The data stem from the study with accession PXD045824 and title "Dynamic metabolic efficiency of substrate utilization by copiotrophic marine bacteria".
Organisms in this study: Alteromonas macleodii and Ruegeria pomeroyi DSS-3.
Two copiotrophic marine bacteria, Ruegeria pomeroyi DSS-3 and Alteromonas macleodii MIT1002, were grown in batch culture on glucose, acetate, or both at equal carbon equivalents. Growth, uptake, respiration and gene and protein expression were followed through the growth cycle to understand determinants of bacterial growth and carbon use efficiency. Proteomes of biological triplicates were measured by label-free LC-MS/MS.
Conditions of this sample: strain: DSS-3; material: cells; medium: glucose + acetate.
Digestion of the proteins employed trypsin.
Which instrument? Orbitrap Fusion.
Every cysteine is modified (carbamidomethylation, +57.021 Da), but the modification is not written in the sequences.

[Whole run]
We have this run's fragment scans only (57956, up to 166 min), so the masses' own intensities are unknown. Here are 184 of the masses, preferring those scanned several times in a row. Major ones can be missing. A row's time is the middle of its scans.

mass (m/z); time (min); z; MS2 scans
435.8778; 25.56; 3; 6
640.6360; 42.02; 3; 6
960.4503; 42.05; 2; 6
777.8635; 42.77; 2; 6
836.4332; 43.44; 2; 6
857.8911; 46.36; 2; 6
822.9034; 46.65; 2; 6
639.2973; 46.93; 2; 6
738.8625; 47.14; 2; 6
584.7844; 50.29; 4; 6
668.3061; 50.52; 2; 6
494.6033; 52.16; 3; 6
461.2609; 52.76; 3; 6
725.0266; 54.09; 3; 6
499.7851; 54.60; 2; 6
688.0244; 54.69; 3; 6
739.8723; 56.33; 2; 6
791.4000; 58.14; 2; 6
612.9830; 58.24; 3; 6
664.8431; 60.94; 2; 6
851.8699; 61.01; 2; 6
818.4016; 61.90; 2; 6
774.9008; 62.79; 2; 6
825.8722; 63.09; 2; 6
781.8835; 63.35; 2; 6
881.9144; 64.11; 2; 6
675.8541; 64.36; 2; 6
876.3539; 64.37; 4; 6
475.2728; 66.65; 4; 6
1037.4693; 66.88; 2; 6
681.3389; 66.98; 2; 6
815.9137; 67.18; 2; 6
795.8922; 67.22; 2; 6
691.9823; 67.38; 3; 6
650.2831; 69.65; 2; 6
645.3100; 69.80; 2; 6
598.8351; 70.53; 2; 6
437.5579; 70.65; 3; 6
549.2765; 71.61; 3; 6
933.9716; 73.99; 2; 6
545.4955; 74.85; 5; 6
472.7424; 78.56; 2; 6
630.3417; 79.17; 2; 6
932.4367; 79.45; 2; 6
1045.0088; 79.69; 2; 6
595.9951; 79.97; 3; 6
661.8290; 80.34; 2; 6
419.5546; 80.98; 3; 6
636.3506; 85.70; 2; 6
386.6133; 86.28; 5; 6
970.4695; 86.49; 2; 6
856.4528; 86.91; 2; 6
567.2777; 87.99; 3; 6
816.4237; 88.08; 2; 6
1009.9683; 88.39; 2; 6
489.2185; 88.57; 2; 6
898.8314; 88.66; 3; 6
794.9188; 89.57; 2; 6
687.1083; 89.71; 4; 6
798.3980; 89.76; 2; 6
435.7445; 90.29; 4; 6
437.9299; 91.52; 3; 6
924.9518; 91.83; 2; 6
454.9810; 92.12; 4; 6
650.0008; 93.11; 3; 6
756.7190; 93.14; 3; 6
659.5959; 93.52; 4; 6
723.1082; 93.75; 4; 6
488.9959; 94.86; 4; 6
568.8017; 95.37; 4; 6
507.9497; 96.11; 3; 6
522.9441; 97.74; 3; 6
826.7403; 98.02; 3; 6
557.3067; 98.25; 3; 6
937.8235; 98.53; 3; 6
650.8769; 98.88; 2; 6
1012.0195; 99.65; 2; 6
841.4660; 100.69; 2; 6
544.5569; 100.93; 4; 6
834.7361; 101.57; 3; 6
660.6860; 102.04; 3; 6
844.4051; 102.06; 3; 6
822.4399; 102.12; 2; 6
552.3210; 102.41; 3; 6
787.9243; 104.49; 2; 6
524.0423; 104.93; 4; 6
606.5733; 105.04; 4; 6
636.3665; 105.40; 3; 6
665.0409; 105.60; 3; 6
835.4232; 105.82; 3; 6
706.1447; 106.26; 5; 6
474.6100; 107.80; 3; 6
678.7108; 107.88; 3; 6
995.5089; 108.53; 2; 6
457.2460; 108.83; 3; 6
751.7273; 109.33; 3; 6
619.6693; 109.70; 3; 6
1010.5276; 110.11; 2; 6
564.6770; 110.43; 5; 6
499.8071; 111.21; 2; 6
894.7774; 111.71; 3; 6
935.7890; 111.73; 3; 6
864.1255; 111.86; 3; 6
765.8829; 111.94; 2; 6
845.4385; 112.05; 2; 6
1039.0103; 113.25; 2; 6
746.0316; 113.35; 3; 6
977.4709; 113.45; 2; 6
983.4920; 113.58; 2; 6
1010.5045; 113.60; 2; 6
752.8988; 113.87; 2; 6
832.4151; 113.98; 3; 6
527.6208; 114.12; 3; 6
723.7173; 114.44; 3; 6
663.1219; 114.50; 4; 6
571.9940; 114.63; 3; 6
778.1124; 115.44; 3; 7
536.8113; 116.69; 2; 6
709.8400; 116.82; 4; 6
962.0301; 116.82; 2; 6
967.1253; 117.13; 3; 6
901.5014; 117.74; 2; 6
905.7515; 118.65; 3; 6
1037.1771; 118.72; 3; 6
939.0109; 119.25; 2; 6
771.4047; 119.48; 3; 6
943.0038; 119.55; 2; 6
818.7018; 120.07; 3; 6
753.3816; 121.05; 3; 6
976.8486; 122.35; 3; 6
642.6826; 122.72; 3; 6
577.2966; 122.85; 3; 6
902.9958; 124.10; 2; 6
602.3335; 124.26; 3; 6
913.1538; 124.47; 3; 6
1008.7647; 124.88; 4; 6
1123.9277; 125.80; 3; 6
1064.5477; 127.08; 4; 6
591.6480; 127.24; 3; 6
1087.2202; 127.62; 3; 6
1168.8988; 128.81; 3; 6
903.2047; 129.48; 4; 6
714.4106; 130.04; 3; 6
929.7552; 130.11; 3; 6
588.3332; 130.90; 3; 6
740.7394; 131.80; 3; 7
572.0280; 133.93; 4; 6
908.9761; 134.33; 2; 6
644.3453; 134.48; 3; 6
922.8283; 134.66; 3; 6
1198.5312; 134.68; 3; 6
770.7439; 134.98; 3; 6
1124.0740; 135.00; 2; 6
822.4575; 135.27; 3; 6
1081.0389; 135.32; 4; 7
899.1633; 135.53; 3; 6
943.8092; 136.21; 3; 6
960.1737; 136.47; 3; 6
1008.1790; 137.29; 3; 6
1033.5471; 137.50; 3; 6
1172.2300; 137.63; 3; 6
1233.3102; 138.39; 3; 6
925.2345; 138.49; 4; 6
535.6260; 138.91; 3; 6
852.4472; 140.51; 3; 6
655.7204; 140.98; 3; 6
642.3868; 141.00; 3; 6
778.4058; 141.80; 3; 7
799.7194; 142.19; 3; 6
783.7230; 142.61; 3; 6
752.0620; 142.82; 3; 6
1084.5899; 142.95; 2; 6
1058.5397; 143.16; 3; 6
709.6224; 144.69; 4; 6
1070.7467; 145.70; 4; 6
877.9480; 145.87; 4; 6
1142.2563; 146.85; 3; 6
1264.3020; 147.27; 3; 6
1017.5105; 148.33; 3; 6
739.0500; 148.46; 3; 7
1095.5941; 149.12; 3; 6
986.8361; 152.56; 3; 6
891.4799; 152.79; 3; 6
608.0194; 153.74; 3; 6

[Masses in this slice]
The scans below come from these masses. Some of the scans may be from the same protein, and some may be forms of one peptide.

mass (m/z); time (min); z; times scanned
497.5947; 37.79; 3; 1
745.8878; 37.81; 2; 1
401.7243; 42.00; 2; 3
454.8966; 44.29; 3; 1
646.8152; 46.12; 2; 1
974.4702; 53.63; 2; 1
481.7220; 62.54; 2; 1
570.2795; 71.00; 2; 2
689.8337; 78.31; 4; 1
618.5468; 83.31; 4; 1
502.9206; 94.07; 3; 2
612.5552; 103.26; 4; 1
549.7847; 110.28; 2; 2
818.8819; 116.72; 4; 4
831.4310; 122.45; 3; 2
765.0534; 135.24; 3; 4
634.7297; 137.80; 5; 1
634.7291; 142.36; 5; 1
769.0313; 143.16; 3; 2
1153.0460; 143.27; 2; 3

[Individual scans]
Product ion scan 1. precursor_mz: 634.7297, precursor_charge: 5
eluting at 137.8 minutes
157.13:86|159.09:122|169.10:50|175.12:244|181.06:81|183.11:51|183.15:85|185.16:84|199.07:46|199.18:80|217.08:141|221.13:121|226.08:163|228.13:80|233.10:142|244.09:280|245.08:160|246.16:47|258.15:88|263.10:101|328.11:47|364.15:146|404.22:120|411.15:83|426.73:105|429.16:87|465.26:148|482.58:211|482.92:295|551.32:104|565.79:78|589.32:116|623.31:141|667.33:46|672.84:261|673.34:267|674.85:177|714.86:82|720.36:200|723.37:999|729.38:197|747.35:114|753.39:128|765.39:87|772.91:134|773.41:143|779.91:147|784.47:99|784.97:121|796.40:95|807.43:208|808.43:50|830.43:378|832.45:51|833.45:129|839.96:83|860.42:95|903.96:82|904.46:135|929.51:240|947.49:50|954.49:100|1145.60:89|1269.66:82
Fragment matches:
mz,ion
175.12,y1
426.73,y6^2
589.32,y9^2
674.85,y11^2
723.37,y12^2
482.58,y12^3
772.91,y13^2
830.43,y14^2
903.96,y15^2
954.49,y16^2
244.09,b2
714.86,y12-17^2
226.08,b2-18
1145.60,b10-18
328.11,int(PDD)
364.15,int(TFD)
159.09,imm. W
482.92,y12^3 13C
773.41,y13^2 13C
904.46,y15^2 13C
First choice: ENLPIRLPDDVTFDVPGNPLDRHPTWR [0.90]

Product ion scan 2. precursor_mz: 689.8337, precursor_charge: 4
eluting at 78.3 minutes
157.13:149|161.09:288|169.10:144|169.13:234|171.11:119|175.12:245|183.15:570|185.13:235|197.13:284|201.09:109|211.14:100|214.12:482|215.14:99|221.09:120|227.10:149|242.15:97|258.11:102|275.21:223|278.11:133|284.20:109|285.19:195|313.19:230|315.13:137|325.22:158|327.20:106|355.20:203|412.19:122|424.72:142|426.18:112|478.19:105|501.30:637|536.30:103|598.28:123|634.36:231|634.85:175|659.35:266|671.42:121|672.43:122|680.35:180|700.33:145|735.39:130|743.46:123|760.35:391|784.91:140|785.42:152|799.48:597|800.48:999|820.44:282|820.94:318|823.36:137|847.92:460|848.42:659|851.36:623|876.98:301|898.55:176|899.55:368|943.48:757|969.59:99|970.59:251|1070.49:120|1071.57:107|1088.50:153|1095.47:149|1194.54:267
Fragment matches:
mz,ion
275.21,y2
501.30,y4
700.33,y12^2
847.92,y15^2
851.36,b6
426.18,b6^2
242.15,y4-18^2
823.36,a6
848.42,y15^2 13C
First choice: QRYWGCPIPVVHCDACGVVPEKK with an M+1 precursor [0.60]; alternatively something unlisted [0.40]

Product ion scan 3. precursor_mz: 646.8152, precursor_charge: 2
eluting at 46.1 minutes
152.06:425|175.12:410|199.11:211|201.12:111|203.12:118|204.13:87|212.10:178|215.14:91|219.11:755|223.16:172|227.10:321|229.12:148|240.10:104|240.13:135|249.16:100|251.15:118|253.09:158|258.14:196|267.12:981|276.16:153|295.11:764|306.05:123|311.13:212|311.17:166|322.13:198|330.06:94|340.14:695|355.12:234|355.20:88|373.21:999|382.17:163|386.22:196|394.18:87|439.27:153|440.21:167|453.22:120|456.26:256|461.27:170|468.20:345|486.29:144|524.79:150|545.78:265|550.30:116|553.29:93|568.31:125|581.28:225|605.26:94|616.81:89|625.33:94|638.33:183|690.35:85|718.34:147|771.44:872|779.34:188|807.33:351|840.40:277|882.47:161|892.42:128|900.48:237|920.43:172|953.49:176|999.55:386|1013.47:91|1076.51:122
Fragment matches:
mz,ion
276.16,y2
373.21,y3
486.29,y4
840.40,y7
953.49,y8
545.78,y9^2
340.14,b3
453.22,b4
807.33,b7
920.43,b8
258.14,y2-18
355.20,y3-18
322.13,b3-18
779.34,a7
892.42,a8
355.12,int(CGH)
468.20,int(HICG)
First choice: AMHICGHLPEK [0.99]

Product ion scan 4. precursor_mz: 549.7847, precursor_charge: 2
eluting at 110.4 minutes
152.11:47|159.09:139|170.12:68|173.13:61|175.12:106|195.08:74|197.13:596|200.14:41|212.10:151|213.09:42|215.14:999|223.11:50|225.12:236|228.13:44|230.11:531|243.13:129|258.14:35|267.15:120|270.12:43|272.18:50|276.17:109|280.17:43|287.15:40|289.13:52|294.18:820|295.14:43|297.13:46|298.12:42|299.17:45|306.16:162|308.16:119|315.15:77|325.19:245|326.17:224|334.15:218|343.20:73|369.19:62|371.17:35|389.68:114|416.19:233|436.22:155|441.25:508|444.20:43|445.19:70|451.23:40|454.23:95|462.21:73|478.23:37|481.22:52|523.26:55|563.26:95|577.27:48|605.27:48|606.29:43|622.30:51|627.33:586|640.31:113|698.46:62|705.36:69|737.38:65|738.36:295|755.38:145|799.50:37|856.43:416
Fragment matches:
mz,ion
294.18,y2
441.25,y3
627.33,y4
755.38,y5
856.43,y6
243.13,b2
276.17,y2-18
738.36,y5-17
225.12,b2-18
326.17,b3-18
454.23,b4-18
640.31,b5-18
215.14,a2
212.10,int(TQ-18)
230.11,int(TQ)
267.15,int(FF-28)
287.15,int(QW-28)
295.14,int(FF)
306.16,int(WF-28)
315.15,int(QW)
325.19,int(LTQ-18)
334.15,int(WF)
343.20,int(LTQ)
416.19,int(TQW)
462.21,int(QWF)
481.22,int(WFF)
563.26,int(TQWF)
159.09,imm. W
First choice: ELTQWFFK [0.99]

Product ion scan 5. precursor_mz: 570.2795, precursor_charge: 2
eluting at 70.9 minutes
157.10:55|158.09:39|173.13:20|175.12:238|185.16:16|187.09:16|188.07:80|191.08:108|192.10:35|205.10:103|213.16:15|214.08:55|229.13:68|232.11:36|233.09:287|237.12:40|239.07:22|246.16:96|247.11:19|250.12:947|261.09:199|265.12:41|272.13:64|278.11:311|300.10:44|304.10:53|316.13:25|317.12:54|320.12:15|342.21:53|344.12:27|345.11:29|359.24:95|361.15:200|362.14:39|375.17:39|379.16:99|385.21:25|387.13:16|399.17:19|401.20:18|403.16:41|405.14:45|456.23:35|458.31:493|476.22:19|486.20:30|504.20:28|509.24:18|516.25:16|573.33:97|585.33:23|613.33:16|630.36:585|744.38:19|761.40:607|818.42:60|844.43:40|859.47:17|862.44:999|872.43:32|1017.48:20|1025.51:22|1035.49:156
Fragment matches:
mz,ion
175.12,y1
246.16,y2
359.24,y3
458.31,y4
573.33,y5
630.36,y6
761.40,y7
862.44,y8
1025.51,y9
278.11,b2
379.16,b3
158.09,y1-17
229.13,y2-17
342.21,y3-17
613.33,y6-17
744.38,y7-17
844.43,y8-18
261.09,b2-17
361.15,b3-18
250.12,a2
185.16,int(VI-28)
213.16,int(VI)
237.12,int(YT-28)
247.11,int(YT-18)
265.12,int(YT)
272.13,int(GDV)
304.10,int(MGD)
385.21,int(GDVI)
403.16,int(MGDV)
405.14,int(TMGD)
First choice: NYTMGDVIAR [0.99]

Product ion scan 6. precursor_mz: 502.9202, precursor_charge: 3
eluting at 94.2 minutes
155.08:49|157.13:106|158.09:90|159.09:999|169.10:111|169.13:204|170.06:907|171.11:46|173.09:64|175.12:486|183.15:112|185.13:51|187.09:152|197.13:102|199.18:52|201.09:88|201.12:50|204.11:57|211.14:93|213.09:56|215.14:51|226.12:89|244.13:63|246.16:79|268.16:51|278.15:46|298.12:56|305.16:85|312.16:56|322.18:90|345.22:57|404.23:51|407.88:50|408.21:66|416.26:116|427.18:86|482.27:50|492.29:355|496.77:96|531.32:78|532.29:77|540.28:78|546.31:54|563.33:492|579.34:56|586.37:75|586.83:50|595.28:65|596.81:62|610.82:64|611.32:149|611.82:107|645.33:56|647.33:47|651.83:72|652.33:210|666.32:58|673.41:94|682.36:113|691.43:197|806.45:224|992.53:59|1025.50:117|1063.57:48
Fragment matches:
mz,ion
175.12,y1
322.18,y2
492.29,y4
563.33,y5
691.43,y6
806.45,y7
992.53,y8
496.77,y8^2
1063.57,y9
532.29,y9^2
596.81,y10^2
158.09,y1-17
305.16,y2-17
651.83,y11-18^2
652.33,y11-17^2
298.12,b2-17
171.11,int(GI)
173.09,int(EA-28)
201.09,int(EA)
244.13,int(DK)
159.09,imm. W
First choice: WQEAWDKAGIFR [0.99]
Probably co-isolated: LPAPVDDIAAHLDR, charge 3, m/z 501.60; its peaks: b2 211.14, y4 540.28, y5 611.32, y6 682.36, y9 1025.50

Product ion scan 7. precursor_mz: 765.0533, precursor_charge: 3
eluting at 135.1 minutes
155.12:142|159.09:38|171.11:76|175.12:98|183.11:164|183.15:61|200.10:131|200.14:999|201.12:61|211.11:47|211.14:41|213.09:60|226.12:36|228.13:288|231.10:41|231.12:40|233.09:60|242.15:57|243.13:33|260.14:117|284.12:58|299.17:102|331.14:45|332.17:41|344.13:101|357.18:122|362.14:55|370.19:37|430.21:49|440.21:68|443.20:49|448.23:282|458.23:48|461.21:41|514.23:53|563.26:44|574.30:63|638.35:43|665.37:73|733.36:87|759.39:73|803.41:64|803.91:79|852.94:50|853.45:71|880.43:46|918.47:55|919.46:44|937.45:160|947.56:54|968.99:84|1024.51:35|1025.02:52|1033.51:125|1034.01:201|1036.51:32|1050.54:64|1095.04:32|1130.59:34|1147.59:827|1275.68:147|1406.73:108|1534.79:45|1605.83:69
Fragment matches:
mz,ion
175.12,y1
448.23,y3
563.26,y4
733.36,y6
880.43,y7
937.45,y8
1050.54,y9
1147.59,y10
574.30,y10^2
1275.68,y11
638.35,y11^2
1406.73,y12
1534.79,y13
1605.83,y14
803.41,y14^2
852.94,y15^2
918.47,y16^2
968.99,y17^2
1033.51,y18^2
228.13,b2
357.18,b3
458.23,b4
1024.51,y18-18^2
211.11,b2-17
440.21,b4-18
200.14,a2
171.11,int(VA)
183.15,int(PL-28)
200.10,int(AQ)
211.14,int(PL)
213.09,int(ET-18)
231.10,int(ET)
231.12,int(MV)
233.09,int(TM)
243.13,int(IE)
260.14,int(MK)
299.17,int(VAQ)
331.14,int(AQM)
332.17,int(TMV)
344.13,int(ETM-18)
362.14,int(ETM)
430.21,int(MVAQ)
461.21,int(ETMV)
159.09,imm. W
803.91,y14^2 13C
853.45,y15^2 13C
1025.02,y18-18^2 13C
1034.01,y18^2 13C
First choice: NIETMVAQMKPLGFGLDWSR [0.99]

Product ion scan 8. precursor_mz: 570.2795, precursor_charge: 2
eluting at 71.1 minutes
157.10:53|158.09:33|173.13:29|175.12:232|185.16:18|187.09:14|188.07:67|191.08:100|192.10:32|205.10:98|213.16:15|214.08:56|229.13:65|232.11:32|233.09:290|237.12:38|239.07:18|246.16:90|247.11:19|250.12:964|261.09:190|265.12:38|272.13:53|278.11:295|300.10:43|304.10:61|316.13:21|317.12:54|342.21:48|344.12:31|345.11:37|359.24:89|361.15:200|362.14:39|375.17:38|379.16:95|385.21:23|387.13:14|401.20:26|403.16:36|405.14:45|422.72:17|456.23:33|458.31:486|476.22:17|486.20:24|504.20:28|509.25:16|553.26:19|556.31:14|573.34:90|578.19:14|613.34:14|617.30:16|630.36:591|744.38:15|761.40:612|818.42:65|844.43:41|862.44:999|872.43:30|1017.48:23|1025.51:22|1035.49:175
The same precursor as scan 5 and at about the same time. Shared peaks include scan 5's y2, y3, y4, y5, y6, y7, y8 and y9.
Fragment matches:
mz,ion
175.12,y1
246.16,y2
359.24,y3
458.31,y4
573.34,y5
630.36,y6
761.40,y7
862.44,y8
1025.51,y9
278.11,b2
379.16,b3
158.09,y1-17
229.13,y2-17
342.21,y3-17
556.31,y5-17
613.34,y6-17
744.38,y7-17
844.43,y8-18
422.72,y8-18^2
261.09,b2-17
361.15,b3-18
250.12,a2
185.16,int(VI-28)
213.16,int(VI)
237.12,int(YT-28)
247.11,int(YT-18)
265.12,int(YT)
272.13,int(GDV)
304.10,int(MGD)
385.21,int(GDVI)
403.16,int(MGDV)
405.14,int(TMGD)
First choice: NYTMGDVIAR [0.99]

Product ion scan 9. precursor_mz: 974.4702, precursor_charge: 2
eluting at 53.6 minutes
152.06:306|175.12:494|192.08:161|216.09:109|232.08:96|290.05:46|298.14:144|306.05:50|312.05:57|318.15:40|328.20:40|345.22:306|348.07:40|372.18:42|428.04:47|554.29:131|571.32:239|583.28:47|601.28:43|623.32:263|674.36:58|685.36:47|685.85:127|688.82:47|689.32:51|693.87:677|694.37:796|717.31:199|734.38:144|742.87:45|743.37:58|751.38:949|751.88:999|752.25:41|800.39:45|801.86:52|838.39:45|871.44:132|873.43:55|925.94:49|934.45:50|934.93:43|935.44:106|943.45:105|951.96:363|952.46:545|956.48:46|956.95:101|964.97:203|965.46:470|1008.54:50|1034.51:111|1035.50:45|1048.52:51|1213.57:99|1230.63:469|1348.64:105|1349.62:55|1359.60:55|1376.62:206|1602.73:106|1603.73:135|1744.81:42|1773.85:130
Fragment matches:
mz,ion
175.12,y1
345.22,y3
571.32,y5
734.38,y6
871.44,y7
1034.51,y8
1230.63,y10
693.87,y11^2
751.38,y12^2
717.31,b7
1213.57,b11
1376.62,b12
688.82,b12^2
1602.73,b14
801.86,b14^2
328.20,y3-17
554.29,y5-17
685.36,y11-17^2
742.87,y12-17^2
800.39,y13-17^2
1359.60,b12-17
689.32,a7
964.97,p-18^2
965.46,p-17^2
298.14,int(PEA)
685.85,y11-17^2 13C
694.37,y11^2 13C
743.37,y12-17^2 13C
751.88,y12^2 13C
1603.73,b14 13C
First choice: TTGADDRPVYHYPEAVR with an M+1 precursor [0.99]

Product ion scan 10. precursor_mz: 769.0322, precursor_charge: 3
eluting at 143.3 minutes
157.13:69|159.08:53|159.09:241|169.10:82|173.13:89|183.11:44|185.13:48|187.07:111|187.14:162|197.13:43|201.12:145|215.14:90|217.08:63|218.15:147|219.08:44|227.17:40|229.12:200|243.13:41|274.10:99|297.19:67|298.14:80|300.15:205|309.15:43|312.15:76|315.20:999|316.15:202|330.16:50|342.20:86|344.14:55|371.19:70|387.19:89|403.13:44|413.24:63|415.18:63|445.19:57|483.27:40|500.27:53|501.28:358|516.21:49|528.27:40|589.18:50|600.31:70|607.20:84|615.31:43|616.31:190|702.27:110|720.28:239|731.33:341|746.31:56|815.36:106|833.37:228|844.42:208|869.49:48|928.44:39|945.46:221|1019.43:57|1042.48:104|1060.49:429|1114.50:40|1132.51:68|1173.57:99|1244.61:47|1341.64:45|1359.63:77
Fragment matches:
mz,ion
218.15,y2
315.20,y3
501.28,y4
616.31,y5
731.33,y6
844.42,y7
945.46,y8
1060.49,y9
1173.57,y10
1244.61,y11
1359.63,y12
201.12,b2
316.15,b3
720.28,b7
833.37,b8
1132.51,b11
297.19,y3-18
483.27,y4-18
1042.48,y9-18
183.11,b2-18
298.14,b3-18
516.21,b5-18
702.27,b7-18
815.36,b8-18
928.44,b9-18
1114.50,b11-18
173.13,a2
157.13,int(AL-28)
159.08,int(GE-28)
169.10,int(PA)
185.13,int(AL)
187.07,int(GE)
187.14,int(TL-28)
197.13,int(TL-18)
215.14,int(TL)
217.08,int(DT)
219.08,int(MS)
227.17,int(LL)
229.12,int(LD)
243.13,int(EL)
274.10,int(SGE)
300.15,int(GEL)
312.15,int(LDT-18)
330.16,int(LDT)
342.20,int(LLD)
344.14,int(LDD)
387.19,int(SGEL)
413.24,int(GELL)
415.18,int(DALD)
445.19,int(DTLD)
159.09,imm. W
First choice: ISDMSGELLDALDTLDDWPAK [0.99]

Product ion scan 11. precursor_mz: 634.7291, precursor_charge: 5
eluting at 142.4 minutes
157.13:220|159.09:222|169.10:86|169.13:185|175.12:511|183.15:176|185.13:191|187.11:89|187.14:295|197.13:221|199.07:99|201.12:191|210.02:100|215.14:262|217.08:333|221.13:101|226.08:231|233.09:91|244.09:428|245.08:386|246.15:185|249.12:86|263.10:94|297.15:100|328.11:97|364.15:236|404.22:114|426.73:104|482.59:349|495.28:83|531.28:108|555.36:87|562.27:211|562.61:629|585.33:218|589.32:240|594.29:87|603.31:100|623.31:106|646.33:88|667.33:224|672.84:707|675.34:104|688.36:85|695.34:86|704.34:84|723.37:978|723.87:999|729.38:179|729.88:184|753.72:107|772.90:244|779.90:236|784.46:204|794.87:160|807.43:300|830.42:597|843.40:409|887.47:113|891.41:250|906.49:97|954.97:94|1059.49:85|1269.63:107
The same precursor as scan 1, but 5 min later. Shared peaks include that scan's b2, y1, y6^2, y9^2, y12^2, y12^3, y13^2 and y14^2.
Fragment matches:
mz,ion
175.12,y1
426.73,y6^2
589.32,y9^2
646.33,y10^2
723.37,y12^2
482.59,y12^3
772.90,y13^2
830.42,y14^2
244.09,b2
226.08,b2-18
328.11,int(PDD)
364.15,int(TFD)
594.29,int(PGNPLD)
159.09,imm. W
723.87,y12^2 13C
First choice: ENLPIRLPDDVTFDVPGNPLDRHPTWR [0.90]

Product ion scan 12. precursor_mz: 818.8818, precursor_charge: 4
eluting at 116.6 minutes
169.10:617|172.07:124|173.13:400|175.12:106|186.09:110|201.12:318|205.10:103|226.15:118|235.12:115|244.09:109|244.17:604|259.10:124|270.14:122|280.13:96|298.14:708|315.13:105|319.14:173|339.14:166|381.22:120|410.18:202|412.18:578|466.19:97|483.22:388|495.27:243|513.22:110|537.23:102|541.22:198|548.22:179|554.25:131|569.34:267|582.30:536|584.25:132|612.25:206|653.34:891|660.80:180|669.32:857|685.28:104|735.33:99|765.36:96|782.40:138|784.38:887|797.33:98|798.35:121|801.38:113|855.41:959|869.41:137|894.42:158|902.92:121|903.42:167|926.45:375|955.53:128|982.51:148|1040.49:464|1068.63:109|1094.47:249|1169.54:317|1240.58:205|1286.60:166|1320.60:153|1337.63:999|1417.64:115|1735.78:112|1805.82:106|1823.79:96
Fragment matches:
mz,ion
244.17,y2
381.22,y3
495.27,y5
582.30,y6
653.34,y7
784.38,y8
855.41,y9
926.45,y10
1040.49,y11
1169.54,y12
1240.58,y13
1337.63,y14
669.32,y14^2
1320.60,y26^2
201.12,b2
982.51,b9
765.36,b14^2
902.92,b17^2
226.15,y2-18
660.80,y14-17^2
298.14,b3-17
894.42,b17-17^2
173.13,a2
169.10,int(PA)
172.07,int(NG)
186.09,int(NA)
205.10,int(GF)
235.12,int(HP)
244.09,int(EN)
259.10,int(SNG)
315.13,int(AEN)
319.14,int(NGF)
339.14,int(SGGH)
412.18,int(PAEN)
483.22,int(PAENA)
548.22,int(PMGFD)
554.25,int(PAENAA)
903.42,b17^2 13C
First choice: LSNGFNVLHPMGFDAFGMPAENAAMASGGHPK [0.99]

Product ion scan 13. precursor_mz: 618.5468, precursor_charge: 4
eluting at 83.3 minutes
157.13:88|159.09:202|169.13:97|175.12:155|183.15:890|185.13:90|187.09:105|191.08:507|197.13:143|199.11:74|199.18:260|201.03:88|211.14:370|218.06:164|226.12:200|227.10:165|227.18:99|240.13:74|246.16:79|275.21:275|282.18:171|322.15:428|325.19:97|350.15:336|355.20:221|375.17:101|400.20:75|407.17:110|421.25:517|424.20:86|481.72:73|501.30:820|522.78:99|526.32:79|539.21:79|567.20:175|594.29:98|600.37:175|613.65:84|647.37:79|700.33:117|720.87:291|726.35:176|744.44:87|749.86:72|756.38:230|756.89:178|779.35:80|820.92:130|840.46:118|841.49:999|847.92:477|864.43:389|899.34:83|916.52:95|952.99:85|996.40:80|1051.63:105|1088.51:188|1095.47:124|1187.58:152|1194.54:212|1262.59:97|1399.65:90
Fragment matches:
mz,ion
275.21,y2
501.30,y4
600.37,y5
1262.59,y11
1399.65,y12
700.33,y12^2
749.86,y13^2
847.92,y15^2
952.99,y17^2
350.15,b2
407.17,b3
567.20,b4
322.15,a2
539.21,a4
355.20,int(PEK)
159.09,imm. W
First choice: YWGCPIPVVHCDACGVVPEKK [0.99]

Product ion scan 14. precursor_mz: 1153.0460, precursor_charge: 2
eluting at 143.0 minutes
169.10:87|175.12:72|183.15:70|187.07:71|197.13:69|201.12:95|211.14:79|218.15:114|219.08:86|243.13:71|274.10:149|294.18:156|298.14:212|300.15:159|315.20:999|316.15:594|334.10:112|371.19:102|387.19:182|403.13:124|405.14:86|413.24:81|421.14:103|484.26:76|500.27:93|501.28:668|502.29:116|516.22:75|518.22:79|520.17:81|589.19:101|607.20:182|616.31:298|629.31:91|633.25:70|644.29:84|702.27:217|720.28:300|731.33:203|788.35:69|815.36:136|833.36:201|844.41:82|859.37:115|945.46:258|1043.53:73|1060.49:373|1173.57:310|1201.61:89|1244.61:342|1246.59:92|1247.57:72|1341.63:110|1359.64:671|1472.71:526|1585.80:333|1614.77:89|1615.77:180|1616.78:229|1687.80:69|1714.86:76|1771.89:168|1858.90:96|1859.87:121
Same neutral mass as scan 10, at another charge and at about the same time. Shared peaks include scan 10's y5, y6, y7, y8, y9, y10, y11 and y12.
Fragment matches:
mz,ion
218.15,y2
315.20,y3
501.28,y4
616.31,y5
731.33,y6
844.41,y7
945.46,y8
1060.49,y9
1173.57,y10
1244.61,y11
1359.64,y12
1472.71,y13
1585.80,y14
1714.86,y15
1858.90,y17
201.12,b2
316.15,b3
720.28,b7
833.36,b8
484.26,y4-17
1341.63,y12-18
298.14,b3-18
702.27,b7-18
815.36,b8-18
169.10,int(PA)
187.07,int(GE)
219.08,int(MS)
243.13,int(EL)
274.10,int(SGE)
300.15,int(GEL)
334.10,int(SDM)
387.19,int(SGEL)
405.14,int(MSGE)
413.24,int(GELL)
421.14,int(SDMS)
First choice: ISDMSGELLDALDTLDDWPAK [0.99]

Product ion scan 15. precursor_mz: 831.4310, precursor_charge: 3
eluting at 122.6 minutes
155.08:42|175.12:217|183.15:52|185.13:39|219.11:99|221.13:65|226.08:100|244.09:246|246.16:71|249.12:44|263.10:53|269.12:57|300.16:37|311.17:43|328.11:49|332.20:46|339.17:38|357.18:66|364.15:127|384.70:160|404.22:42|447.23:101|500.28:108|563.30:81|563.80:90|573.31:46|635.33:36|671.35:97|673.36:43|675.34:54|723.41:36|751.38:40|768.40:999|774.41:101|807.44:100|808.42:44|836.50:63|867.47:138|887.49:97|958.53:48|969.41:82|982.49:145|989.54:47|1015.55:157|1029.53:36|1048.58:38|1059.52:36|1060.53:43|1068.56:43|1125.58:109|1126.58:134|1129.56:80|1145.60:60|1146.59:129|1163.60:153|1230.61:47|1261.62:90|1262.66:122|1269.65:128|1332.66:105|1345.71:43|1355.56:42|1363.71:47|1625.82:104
Against scan 11, this peptide measures about 677.34 Da lighter. The peaks in common include that scan's b2 and y1. Shifted by that mass, divided by the ion's charge: scan 11's y12^2 to 384.70 (y7^2 here).
Fragment matches:
mz,ion
175.12,y1
500.28,y4
671.35,y6
768.40,y7
384.70,y7^2
867.47,y8
982.49,y9
1129.56,y10
1230.61,y11
1068.56,y19^2
244.09,b2
357.18,b3
723.41,b6
836.50,b7
1048.58,b9
1163.60,b10
1262.66,b11
1363.71,b12
1625.82,b14
751.38,y7-17
226.08,b2-18
339.17,b3-18
1145.60,b10-18
1345.71,b12-18
673.36,b12-18^2
155.08,int(PG)
221.13,int(TF-28)
249.12,int(TF)
263.10,int(FD)
269.12,int(PGN)
328.11,int(PDD)
364.15,int(TFD)
First choice: ENLPIRLPDDVTFDVPGNPLDR [0.99]

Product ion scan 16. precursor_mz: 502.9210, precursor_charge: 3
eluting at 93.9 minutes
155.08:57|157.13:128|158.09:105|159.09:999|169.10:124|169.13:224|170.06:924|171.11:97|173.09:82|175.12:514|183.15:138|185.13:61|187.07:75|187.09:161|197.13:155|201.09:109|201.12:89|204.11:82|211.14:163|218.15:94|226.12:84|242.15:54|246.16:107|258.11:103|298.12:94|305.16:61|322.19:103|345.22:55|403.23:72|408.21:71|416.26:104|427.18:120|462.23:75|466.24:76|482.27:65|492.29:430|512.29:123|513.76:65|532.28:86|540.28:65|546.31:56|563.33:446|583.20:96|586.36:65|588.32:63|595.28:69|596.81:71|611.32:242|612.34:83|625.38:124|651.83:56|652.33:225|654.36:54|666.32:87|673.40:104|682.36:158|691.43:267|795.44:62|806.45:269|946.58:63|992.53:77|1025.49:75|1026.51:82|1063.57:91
The same precursor as scan 6 and at about the same time. The peaks in common include scan 6's y4, y5, y6, y7, y8, y9, y9^2 and y10^2.
Fragment matches:
mz,ion
175.12,y1
322.19,y2
492.29,y4
563.33,y5
691.43,y6
806.45,y7
992.53,y8
1063.57,y9
532.28,y9^2
596.81,y10^2
158.09,y1-17
305.16,y2-17
546.31,y5-17
651.83,y11-18^2
652.33,y11-17^2
298.12,b2-17
171.11,int(GI)
173.09,int(EA-28)
201.09,int(EA)
242.15,int(AGI)
159.09,imm. W
First choice: WQEAWDKAGIFR [0.99]
Probably co-isolated: LPAPVDDIAAHLDR, charge 3, m/z 501.60; its peaks: b2 211.14, y3 403.23, y5 611.32, y6 682.36, y9 1025.49

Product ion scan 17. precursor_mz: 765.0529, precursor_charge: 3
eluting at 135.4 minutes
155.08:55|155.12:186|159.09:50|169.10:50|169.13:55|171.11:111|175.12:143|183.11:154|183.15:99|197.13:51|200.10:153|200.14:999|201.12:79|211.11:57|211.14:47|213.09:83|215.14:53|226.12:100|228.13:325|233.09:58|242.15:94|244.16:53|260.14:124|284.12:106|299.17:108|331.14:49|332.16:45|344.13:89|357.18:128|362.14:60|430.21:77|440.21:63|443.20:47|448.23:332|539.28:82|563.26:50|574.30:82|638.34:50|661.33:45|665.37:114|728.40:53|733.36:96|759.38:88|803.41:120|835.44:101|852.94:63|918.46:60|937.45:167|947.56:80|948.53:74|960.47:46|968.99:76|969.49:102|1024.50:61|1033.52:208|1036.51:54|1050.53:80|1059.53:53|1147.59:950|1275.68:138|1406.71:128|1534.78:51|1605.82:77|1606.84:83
Same precursor as scan 7 and at about the same time. Shared peaks include scan 7's y12, y13, y14, y14^2, y15^2, y16^2, y17^2 and y18^2.
Fragment matches:
mz,ion
175.12,y1
448.23,y3
563.26,y4
733.36,y6
937.45,y8
1050.53,y9
1147.59,y10
574.30,y10^2
1275.68,y11
638.34,y11^2
1406.71,y12
1534.78,y13
1605.82,y14
803.41,y14^2
852.94,y15^2
918.46,y16^2
968.99,y17^2
1033.52,y18^2
228.13,b2
357.18,b3
430.21,y3-18
960.47,y17-17^2
1024.50,y18-18^2
211.11,b2-17
440.21,b4-18
200.14,a2
171.11,int(VA)
183.15,int(PL-28)
200.10,int(AQ)
211.14,int(PL)
233.09,int(TM)
260.14,int(MK)
299.17,int(VAQ)
331.14,int(AQM)
332.16,int(TMV)
344.13,int(ETM-18)
362.14,int(ETM)
159.09,imm. W
969.49,y17^2 13C
1606.84,y14 13C
First choice: NIETMVAQMKPLGFGLDWSR [0.99]

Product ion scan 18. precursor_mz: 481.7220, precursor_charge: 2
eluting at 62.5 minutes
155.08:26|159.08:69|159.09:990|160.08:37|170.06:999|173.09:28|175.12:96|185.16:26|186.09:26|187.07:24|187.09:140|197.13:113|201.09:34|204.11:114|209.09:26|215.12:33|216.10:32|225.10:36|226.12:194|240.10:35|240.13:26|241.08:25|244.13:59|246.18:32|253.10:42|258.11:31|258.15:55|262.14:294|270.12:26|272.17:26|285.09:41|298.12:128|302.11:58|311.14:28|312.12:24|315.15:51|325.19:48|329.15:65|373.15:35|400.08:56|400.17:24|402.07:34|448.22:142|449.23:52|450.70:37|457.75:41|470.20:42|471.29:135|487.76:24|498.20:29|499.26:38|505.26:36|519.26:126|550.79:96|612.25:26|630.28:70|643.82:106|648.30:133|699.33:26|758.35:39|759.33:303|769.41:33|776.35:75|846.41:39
Relative to scan 6, the neutral mass is about 544.31 Da lighter. Shifted by that mass: scan 6's y7 to 262.14 (y2 here), y8 to 448.22 (y3 here), y9 to 519.26 (y4 here).
Fragment matches:
mz,ion
262.14,y2
448.22,y3
519.26,y4
648.30,y5
776.35,y6
315.15,b2
244.13,y2-18
630.28,y5-18
758.35,y6-18
759.33,y6-17
298.12,b2-17
498.20,b4-17
173.09,int(EA-28)
201.09,int(EA)
240.10,int(QE-18)
258.11,int(QE)
302.11,int(WD)
311.14,int(QEA-18)
329.15,int(QEA)
373.15,int(AWD)
159.09,imm. W
First choice: WQEAWDK [0.99]

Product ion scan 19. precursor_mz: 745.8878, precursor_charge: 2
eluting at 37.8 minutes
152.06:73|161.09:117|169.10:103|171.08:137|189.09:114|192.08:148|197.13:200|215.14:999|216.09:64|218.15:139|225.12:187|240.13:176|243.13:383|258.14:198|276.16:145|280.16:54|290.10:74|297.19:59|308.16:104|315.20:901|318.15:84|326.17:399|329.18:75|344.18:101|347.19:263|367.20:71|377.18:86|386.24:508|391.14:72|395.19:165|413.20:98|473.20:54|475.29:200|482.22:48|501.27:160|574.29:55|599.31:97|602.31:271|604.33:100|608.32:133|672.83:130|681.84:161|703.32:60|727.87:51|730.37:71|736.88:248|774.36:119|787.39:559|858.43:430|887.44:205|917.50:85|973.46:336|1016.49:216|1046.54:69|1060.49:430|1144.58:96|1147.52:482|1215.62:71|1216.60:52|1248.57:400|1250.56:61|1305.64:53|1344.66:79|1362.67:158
Fragment matches:
mz,ion
276.16,y2
347.19,y3
475.29,y4
604.33,y5
917.50,y8
1046.54,y9
1305.64,y12
1362.67,y13
681.84,y13^2
574.29,b6
703.32,b7
774.36,b8
887.44,b9
1016.49,b10
1144.58,b11
1215.62,b12
608.32,b12^2
1344.66,b13
672.83,b13^2
258.14,y2-18
329.18,y3-18
169.10,b2-17
599.31,b12-18^2
736.88,p-18^2
First choice: KGGTTEEAIEKAEK [0.99]

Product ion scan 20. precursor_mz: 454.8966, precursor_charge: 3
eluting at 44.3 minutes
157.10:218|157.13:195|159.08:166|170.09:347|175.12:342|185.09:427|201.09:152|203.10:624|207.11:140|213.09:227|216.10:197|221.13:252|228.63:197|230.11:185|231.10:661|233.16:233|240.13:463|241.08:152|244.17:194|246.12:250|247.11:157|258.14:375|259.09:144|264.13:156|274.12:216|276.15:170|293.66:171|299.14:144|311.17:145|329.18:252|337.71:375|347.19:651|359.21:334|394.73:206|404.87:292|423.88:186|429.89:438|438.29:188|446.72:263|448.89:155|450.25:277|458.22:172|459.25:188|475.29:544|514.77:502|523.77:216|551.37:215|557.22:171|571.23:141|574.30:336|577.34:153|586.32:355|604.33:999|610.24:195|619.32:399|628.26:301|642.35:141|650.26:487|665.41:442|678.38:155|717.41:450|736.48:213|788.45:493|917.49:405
Against scan 19, the neutral mass is about 128.09 Da lighter. Shared peaks include scan 19's y2, y3, y4, y5 and y8.
Fragment matches:
mz,ion
276.15,y2
347.19,y3
475.29,y4
604.33,y5
717.41,y6
788.45,y7
394.73,y7^2
917.49,y8
459.25,y8^2
523.77,y9^2
574.30,y10^2
216.10,b3
258.14,y2-18
329.18,y3-18
586.32,y5-18
293.66,y5-18^2
450.25,y8-18^2
514.77,y9-18^2
299.14,b4-18
557.22,b6-18
628.26,b7-18
448.89,p-18^3
159.08,int(GT)
185.09,int(TT-18)
201.09,int(EA)
203.10,int(TT)
213.09,int(TE-18)
231.10,int(TE)
241.08,int(EE-18)
259.09,int(EE)
458.22,int(EKAE)
First choice: GGTTEEAIEKAEK [0.99]

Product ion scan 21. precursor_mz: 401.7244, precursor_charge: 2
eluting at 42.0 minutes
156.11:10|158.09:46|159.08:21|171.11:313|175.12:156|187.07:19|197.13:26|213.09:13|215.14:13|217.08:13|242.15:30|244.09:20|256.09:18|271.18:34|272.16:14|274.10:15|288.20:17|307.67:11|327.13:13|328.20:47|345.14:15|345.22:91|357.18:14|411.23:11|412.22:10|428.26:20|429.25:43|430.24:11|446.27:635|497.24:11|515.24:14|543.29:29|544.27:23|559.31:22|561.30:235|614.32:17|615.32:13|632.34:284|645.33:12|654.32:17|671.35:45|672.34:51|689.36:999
Fragment matches:
mz,ion
175.12,y1
288.20,y2
345.22,y3
446.27,y4
561.30,y5
632.34,y6
689.36,y7
171.11,b2
242.15,b3
357.18,b4
515.24,b6
158.09,y1-17
271.18,y2-17
328.20,y3-17
428.26,y4-18
429.25,y4-17
543.29,y5-18
544.27,y5-17
614.32,y6-18
307.67,y6-18^2
671.35,y7-18
497.24,b6-18
159.08,int(TG)
187.07,int(AD)
217.08,int(DT)
244.09,int(GAD)
256.09,int(DTG-18)
272.16,int(TGL)
274.10,int(DTG)
345.14,int(GADT)
First choice: LGADTGLR [0.99]

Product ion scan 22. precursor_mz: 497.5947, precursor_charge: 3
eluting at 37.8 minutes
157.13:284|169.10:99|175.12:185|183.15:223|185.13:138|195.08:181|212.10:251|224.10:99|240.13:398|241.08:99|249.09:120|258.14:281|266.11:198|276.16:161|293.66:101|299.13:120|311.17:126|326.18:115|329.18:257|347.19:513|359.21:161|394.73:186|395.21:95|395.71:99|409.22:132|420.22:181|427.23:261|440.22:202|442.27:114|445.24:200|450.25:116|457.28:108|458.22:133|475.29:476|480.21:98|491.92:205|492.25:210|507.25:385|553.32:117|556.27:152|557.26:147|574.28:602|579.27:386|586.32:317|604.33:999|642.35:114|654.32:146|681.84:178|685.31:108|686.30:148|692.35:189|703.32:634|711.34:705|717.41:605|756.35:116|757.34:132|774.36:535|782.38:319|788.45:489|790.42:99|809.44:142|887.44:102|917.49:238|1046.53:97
Same neutral mass as scan 19, at another charge and at about the same time. Recurring here: that scan's b9, y2, y3, y4, y5, y8, y9 and y13^2.
Fragment matches:
mz,ion
276.16,y2
347.19,y3
475.29,y4
604.33,y5
717.41,y6
359.21,y6^2
788.45,y7
394.73,y7^2
917.49,y8
1046.53,y9
681.84,y13^2
445.24,b5
574.28,b6
703.32,b7
774.36,b8
887.44,b9
258.14,y2-18
329.18,y3-18
457.28,y4-18
586.32,y5-18
293.66,y5-18^2
450.25,y8-18^2
169.10,b2-17
326.18,b4-18
427.23,b5-18
556.27,b6-18
685.31,b7-18
686.30,b7-17
756.35,b8-18
757.34,b8-17
491.92,p-17^3
157.13,int(AI-28)
185.13,int(AI)
442.27,int(AIEK)
458.22,int(EKAE)
492.25,p-17^3 13C
First choice: KGGTTEEAIEKAEK [0.99]
Probably co-isolated: NPAGFSSTGR, charge 2, m/z 497.24; its peaks: y1 175.12, b2 212.10, y4 420.22, y5 507.25, y6 654.32, y7 711.34, y8 782.38

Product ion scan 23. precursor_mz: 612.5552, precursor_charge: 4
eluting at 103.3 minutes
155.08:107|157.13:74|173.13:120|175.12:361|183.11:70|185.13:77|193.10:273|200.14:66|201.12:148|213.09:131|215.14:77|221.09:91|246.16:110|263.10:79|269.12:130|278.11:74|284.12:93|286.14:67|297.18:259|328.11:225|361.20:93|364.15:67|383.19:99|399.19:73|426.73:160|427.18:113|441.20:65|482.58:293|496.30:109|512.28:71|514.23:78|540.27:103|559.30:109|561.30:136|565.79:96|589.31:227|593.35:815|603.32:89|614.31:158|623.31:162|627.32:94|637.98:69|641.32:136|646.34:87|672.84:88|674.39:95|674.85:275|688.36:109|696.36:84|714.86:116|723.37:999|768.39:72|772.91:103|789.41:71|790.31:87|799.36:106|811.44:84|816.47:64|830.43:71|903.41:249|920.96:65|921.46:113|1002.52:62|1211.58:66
Compared with scan 11, the neutral mass is about 722.42 Da lighter. Shared peaks include scan 11's y1, y6^2, y9^2, y10^2, y12^2, y12^3, y13^2 and y14^2.
Fragment matches:
mz,ion
175.12,y1
361.20,y2
559.30,y4
696.36,y5
426.73,y6^2
589.31,y9^2
646.34,y10^2
674.85,y11^2
723.37,y12^2
482.58,y12^3
772.91,y13^2
830.43,y14^2
441.20,b4
540.27,b5
903.41,b8
714.86,y12-17^2
623.31,b6-18
155.08,int(PG)
173.13,int(VT-28)
183.11,int(VT-18)
201.12,int(VT)
213.09,int(PD)
263.10,int(FD)
269.12,int(PGN)
328.11,int(PDD)
364.15,int(TFD)
427.18,int(PDDV)
First choice: LPDDVTFDVPGNPLDRHPTWR [0.99]
Probably co-isolated: MPDAVIGDMDSLPALHR, charge 3, m/z 613.30; its peaks: y4 496.30, b5 514.23, y5 593.35, b6 627.32, b8 799.36, y11 1211.58

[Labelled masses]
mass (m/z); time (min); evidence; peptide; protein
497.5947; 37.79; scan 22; KGGTTEEAIEKAEK; leuS
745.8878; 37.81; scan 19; KGGTTEEAIEKAEK; leuS
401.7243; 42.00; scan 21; LGADTGLR; leuS
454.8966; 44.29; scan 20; GGTTEEAIEKAEK; leuS
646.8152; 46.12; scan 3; AMHICGHLPEK; leuS
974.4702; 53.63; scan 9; TTGADDRPVYHYPEAVR with an M+1 precursor; leuS
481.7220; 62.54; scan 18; WQEAWDK; leuS
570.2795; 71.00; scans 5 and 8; NYTMGDVIAR; leuS
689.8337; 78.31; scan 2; QRYWGCPIPVVHCDACGVVPEKK with an M+1 precursor (uncertain); leuS, if the peptide is right
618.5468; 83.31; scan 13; YWGCPIPVVHCDACGVVPEKK; leuS
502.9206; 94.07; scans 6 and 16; WQEAWDKAGIFR; leuS
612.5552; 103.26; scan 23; LPDDVTFDVPGNPLDRHPTWR; leuS
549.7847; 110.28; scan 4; ELTQWFFK; leuS
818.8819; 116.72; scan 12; LSNGFNVLHPMGFDAFGMPAENAAMASGGHPK; leuS
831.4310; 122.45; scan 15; ENLPIRLPDDVTFDVPGNPLDR; leuS
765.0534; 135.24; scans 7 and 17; NIETMVAQMKPLGFGLDWSR; leuS
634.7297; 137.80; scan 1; ENLPIRLPDDVTFDVPGNPLDRHPTWR; leuS
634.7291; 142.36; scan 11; ENLPIRLPDDVTFDVPGNPLDRHPTWR; leuS
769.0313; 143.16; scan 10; ISDMSGELLDALDTLDDWPAK; leuS
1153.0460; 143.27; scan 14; ISDMSGELLDALDTLDDWPAK; leuS

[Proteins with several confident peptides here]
- Scans 1, 3, 4, 5, 6, 7, 8, 9, 10, 11, 12, 13, 14, 15, 16, 17, 18, 19, 20, 21, 22 and 23: 16 peptides of Leucine--tRNA ligase (leuS, Q5LMY0). These scans cover residues 13-24, 54-63, 66-97, 103-122, 186-214, 289-310, 434-481, 555-565 and 586-602 of its 852 residues. Scan 2 may belong here too.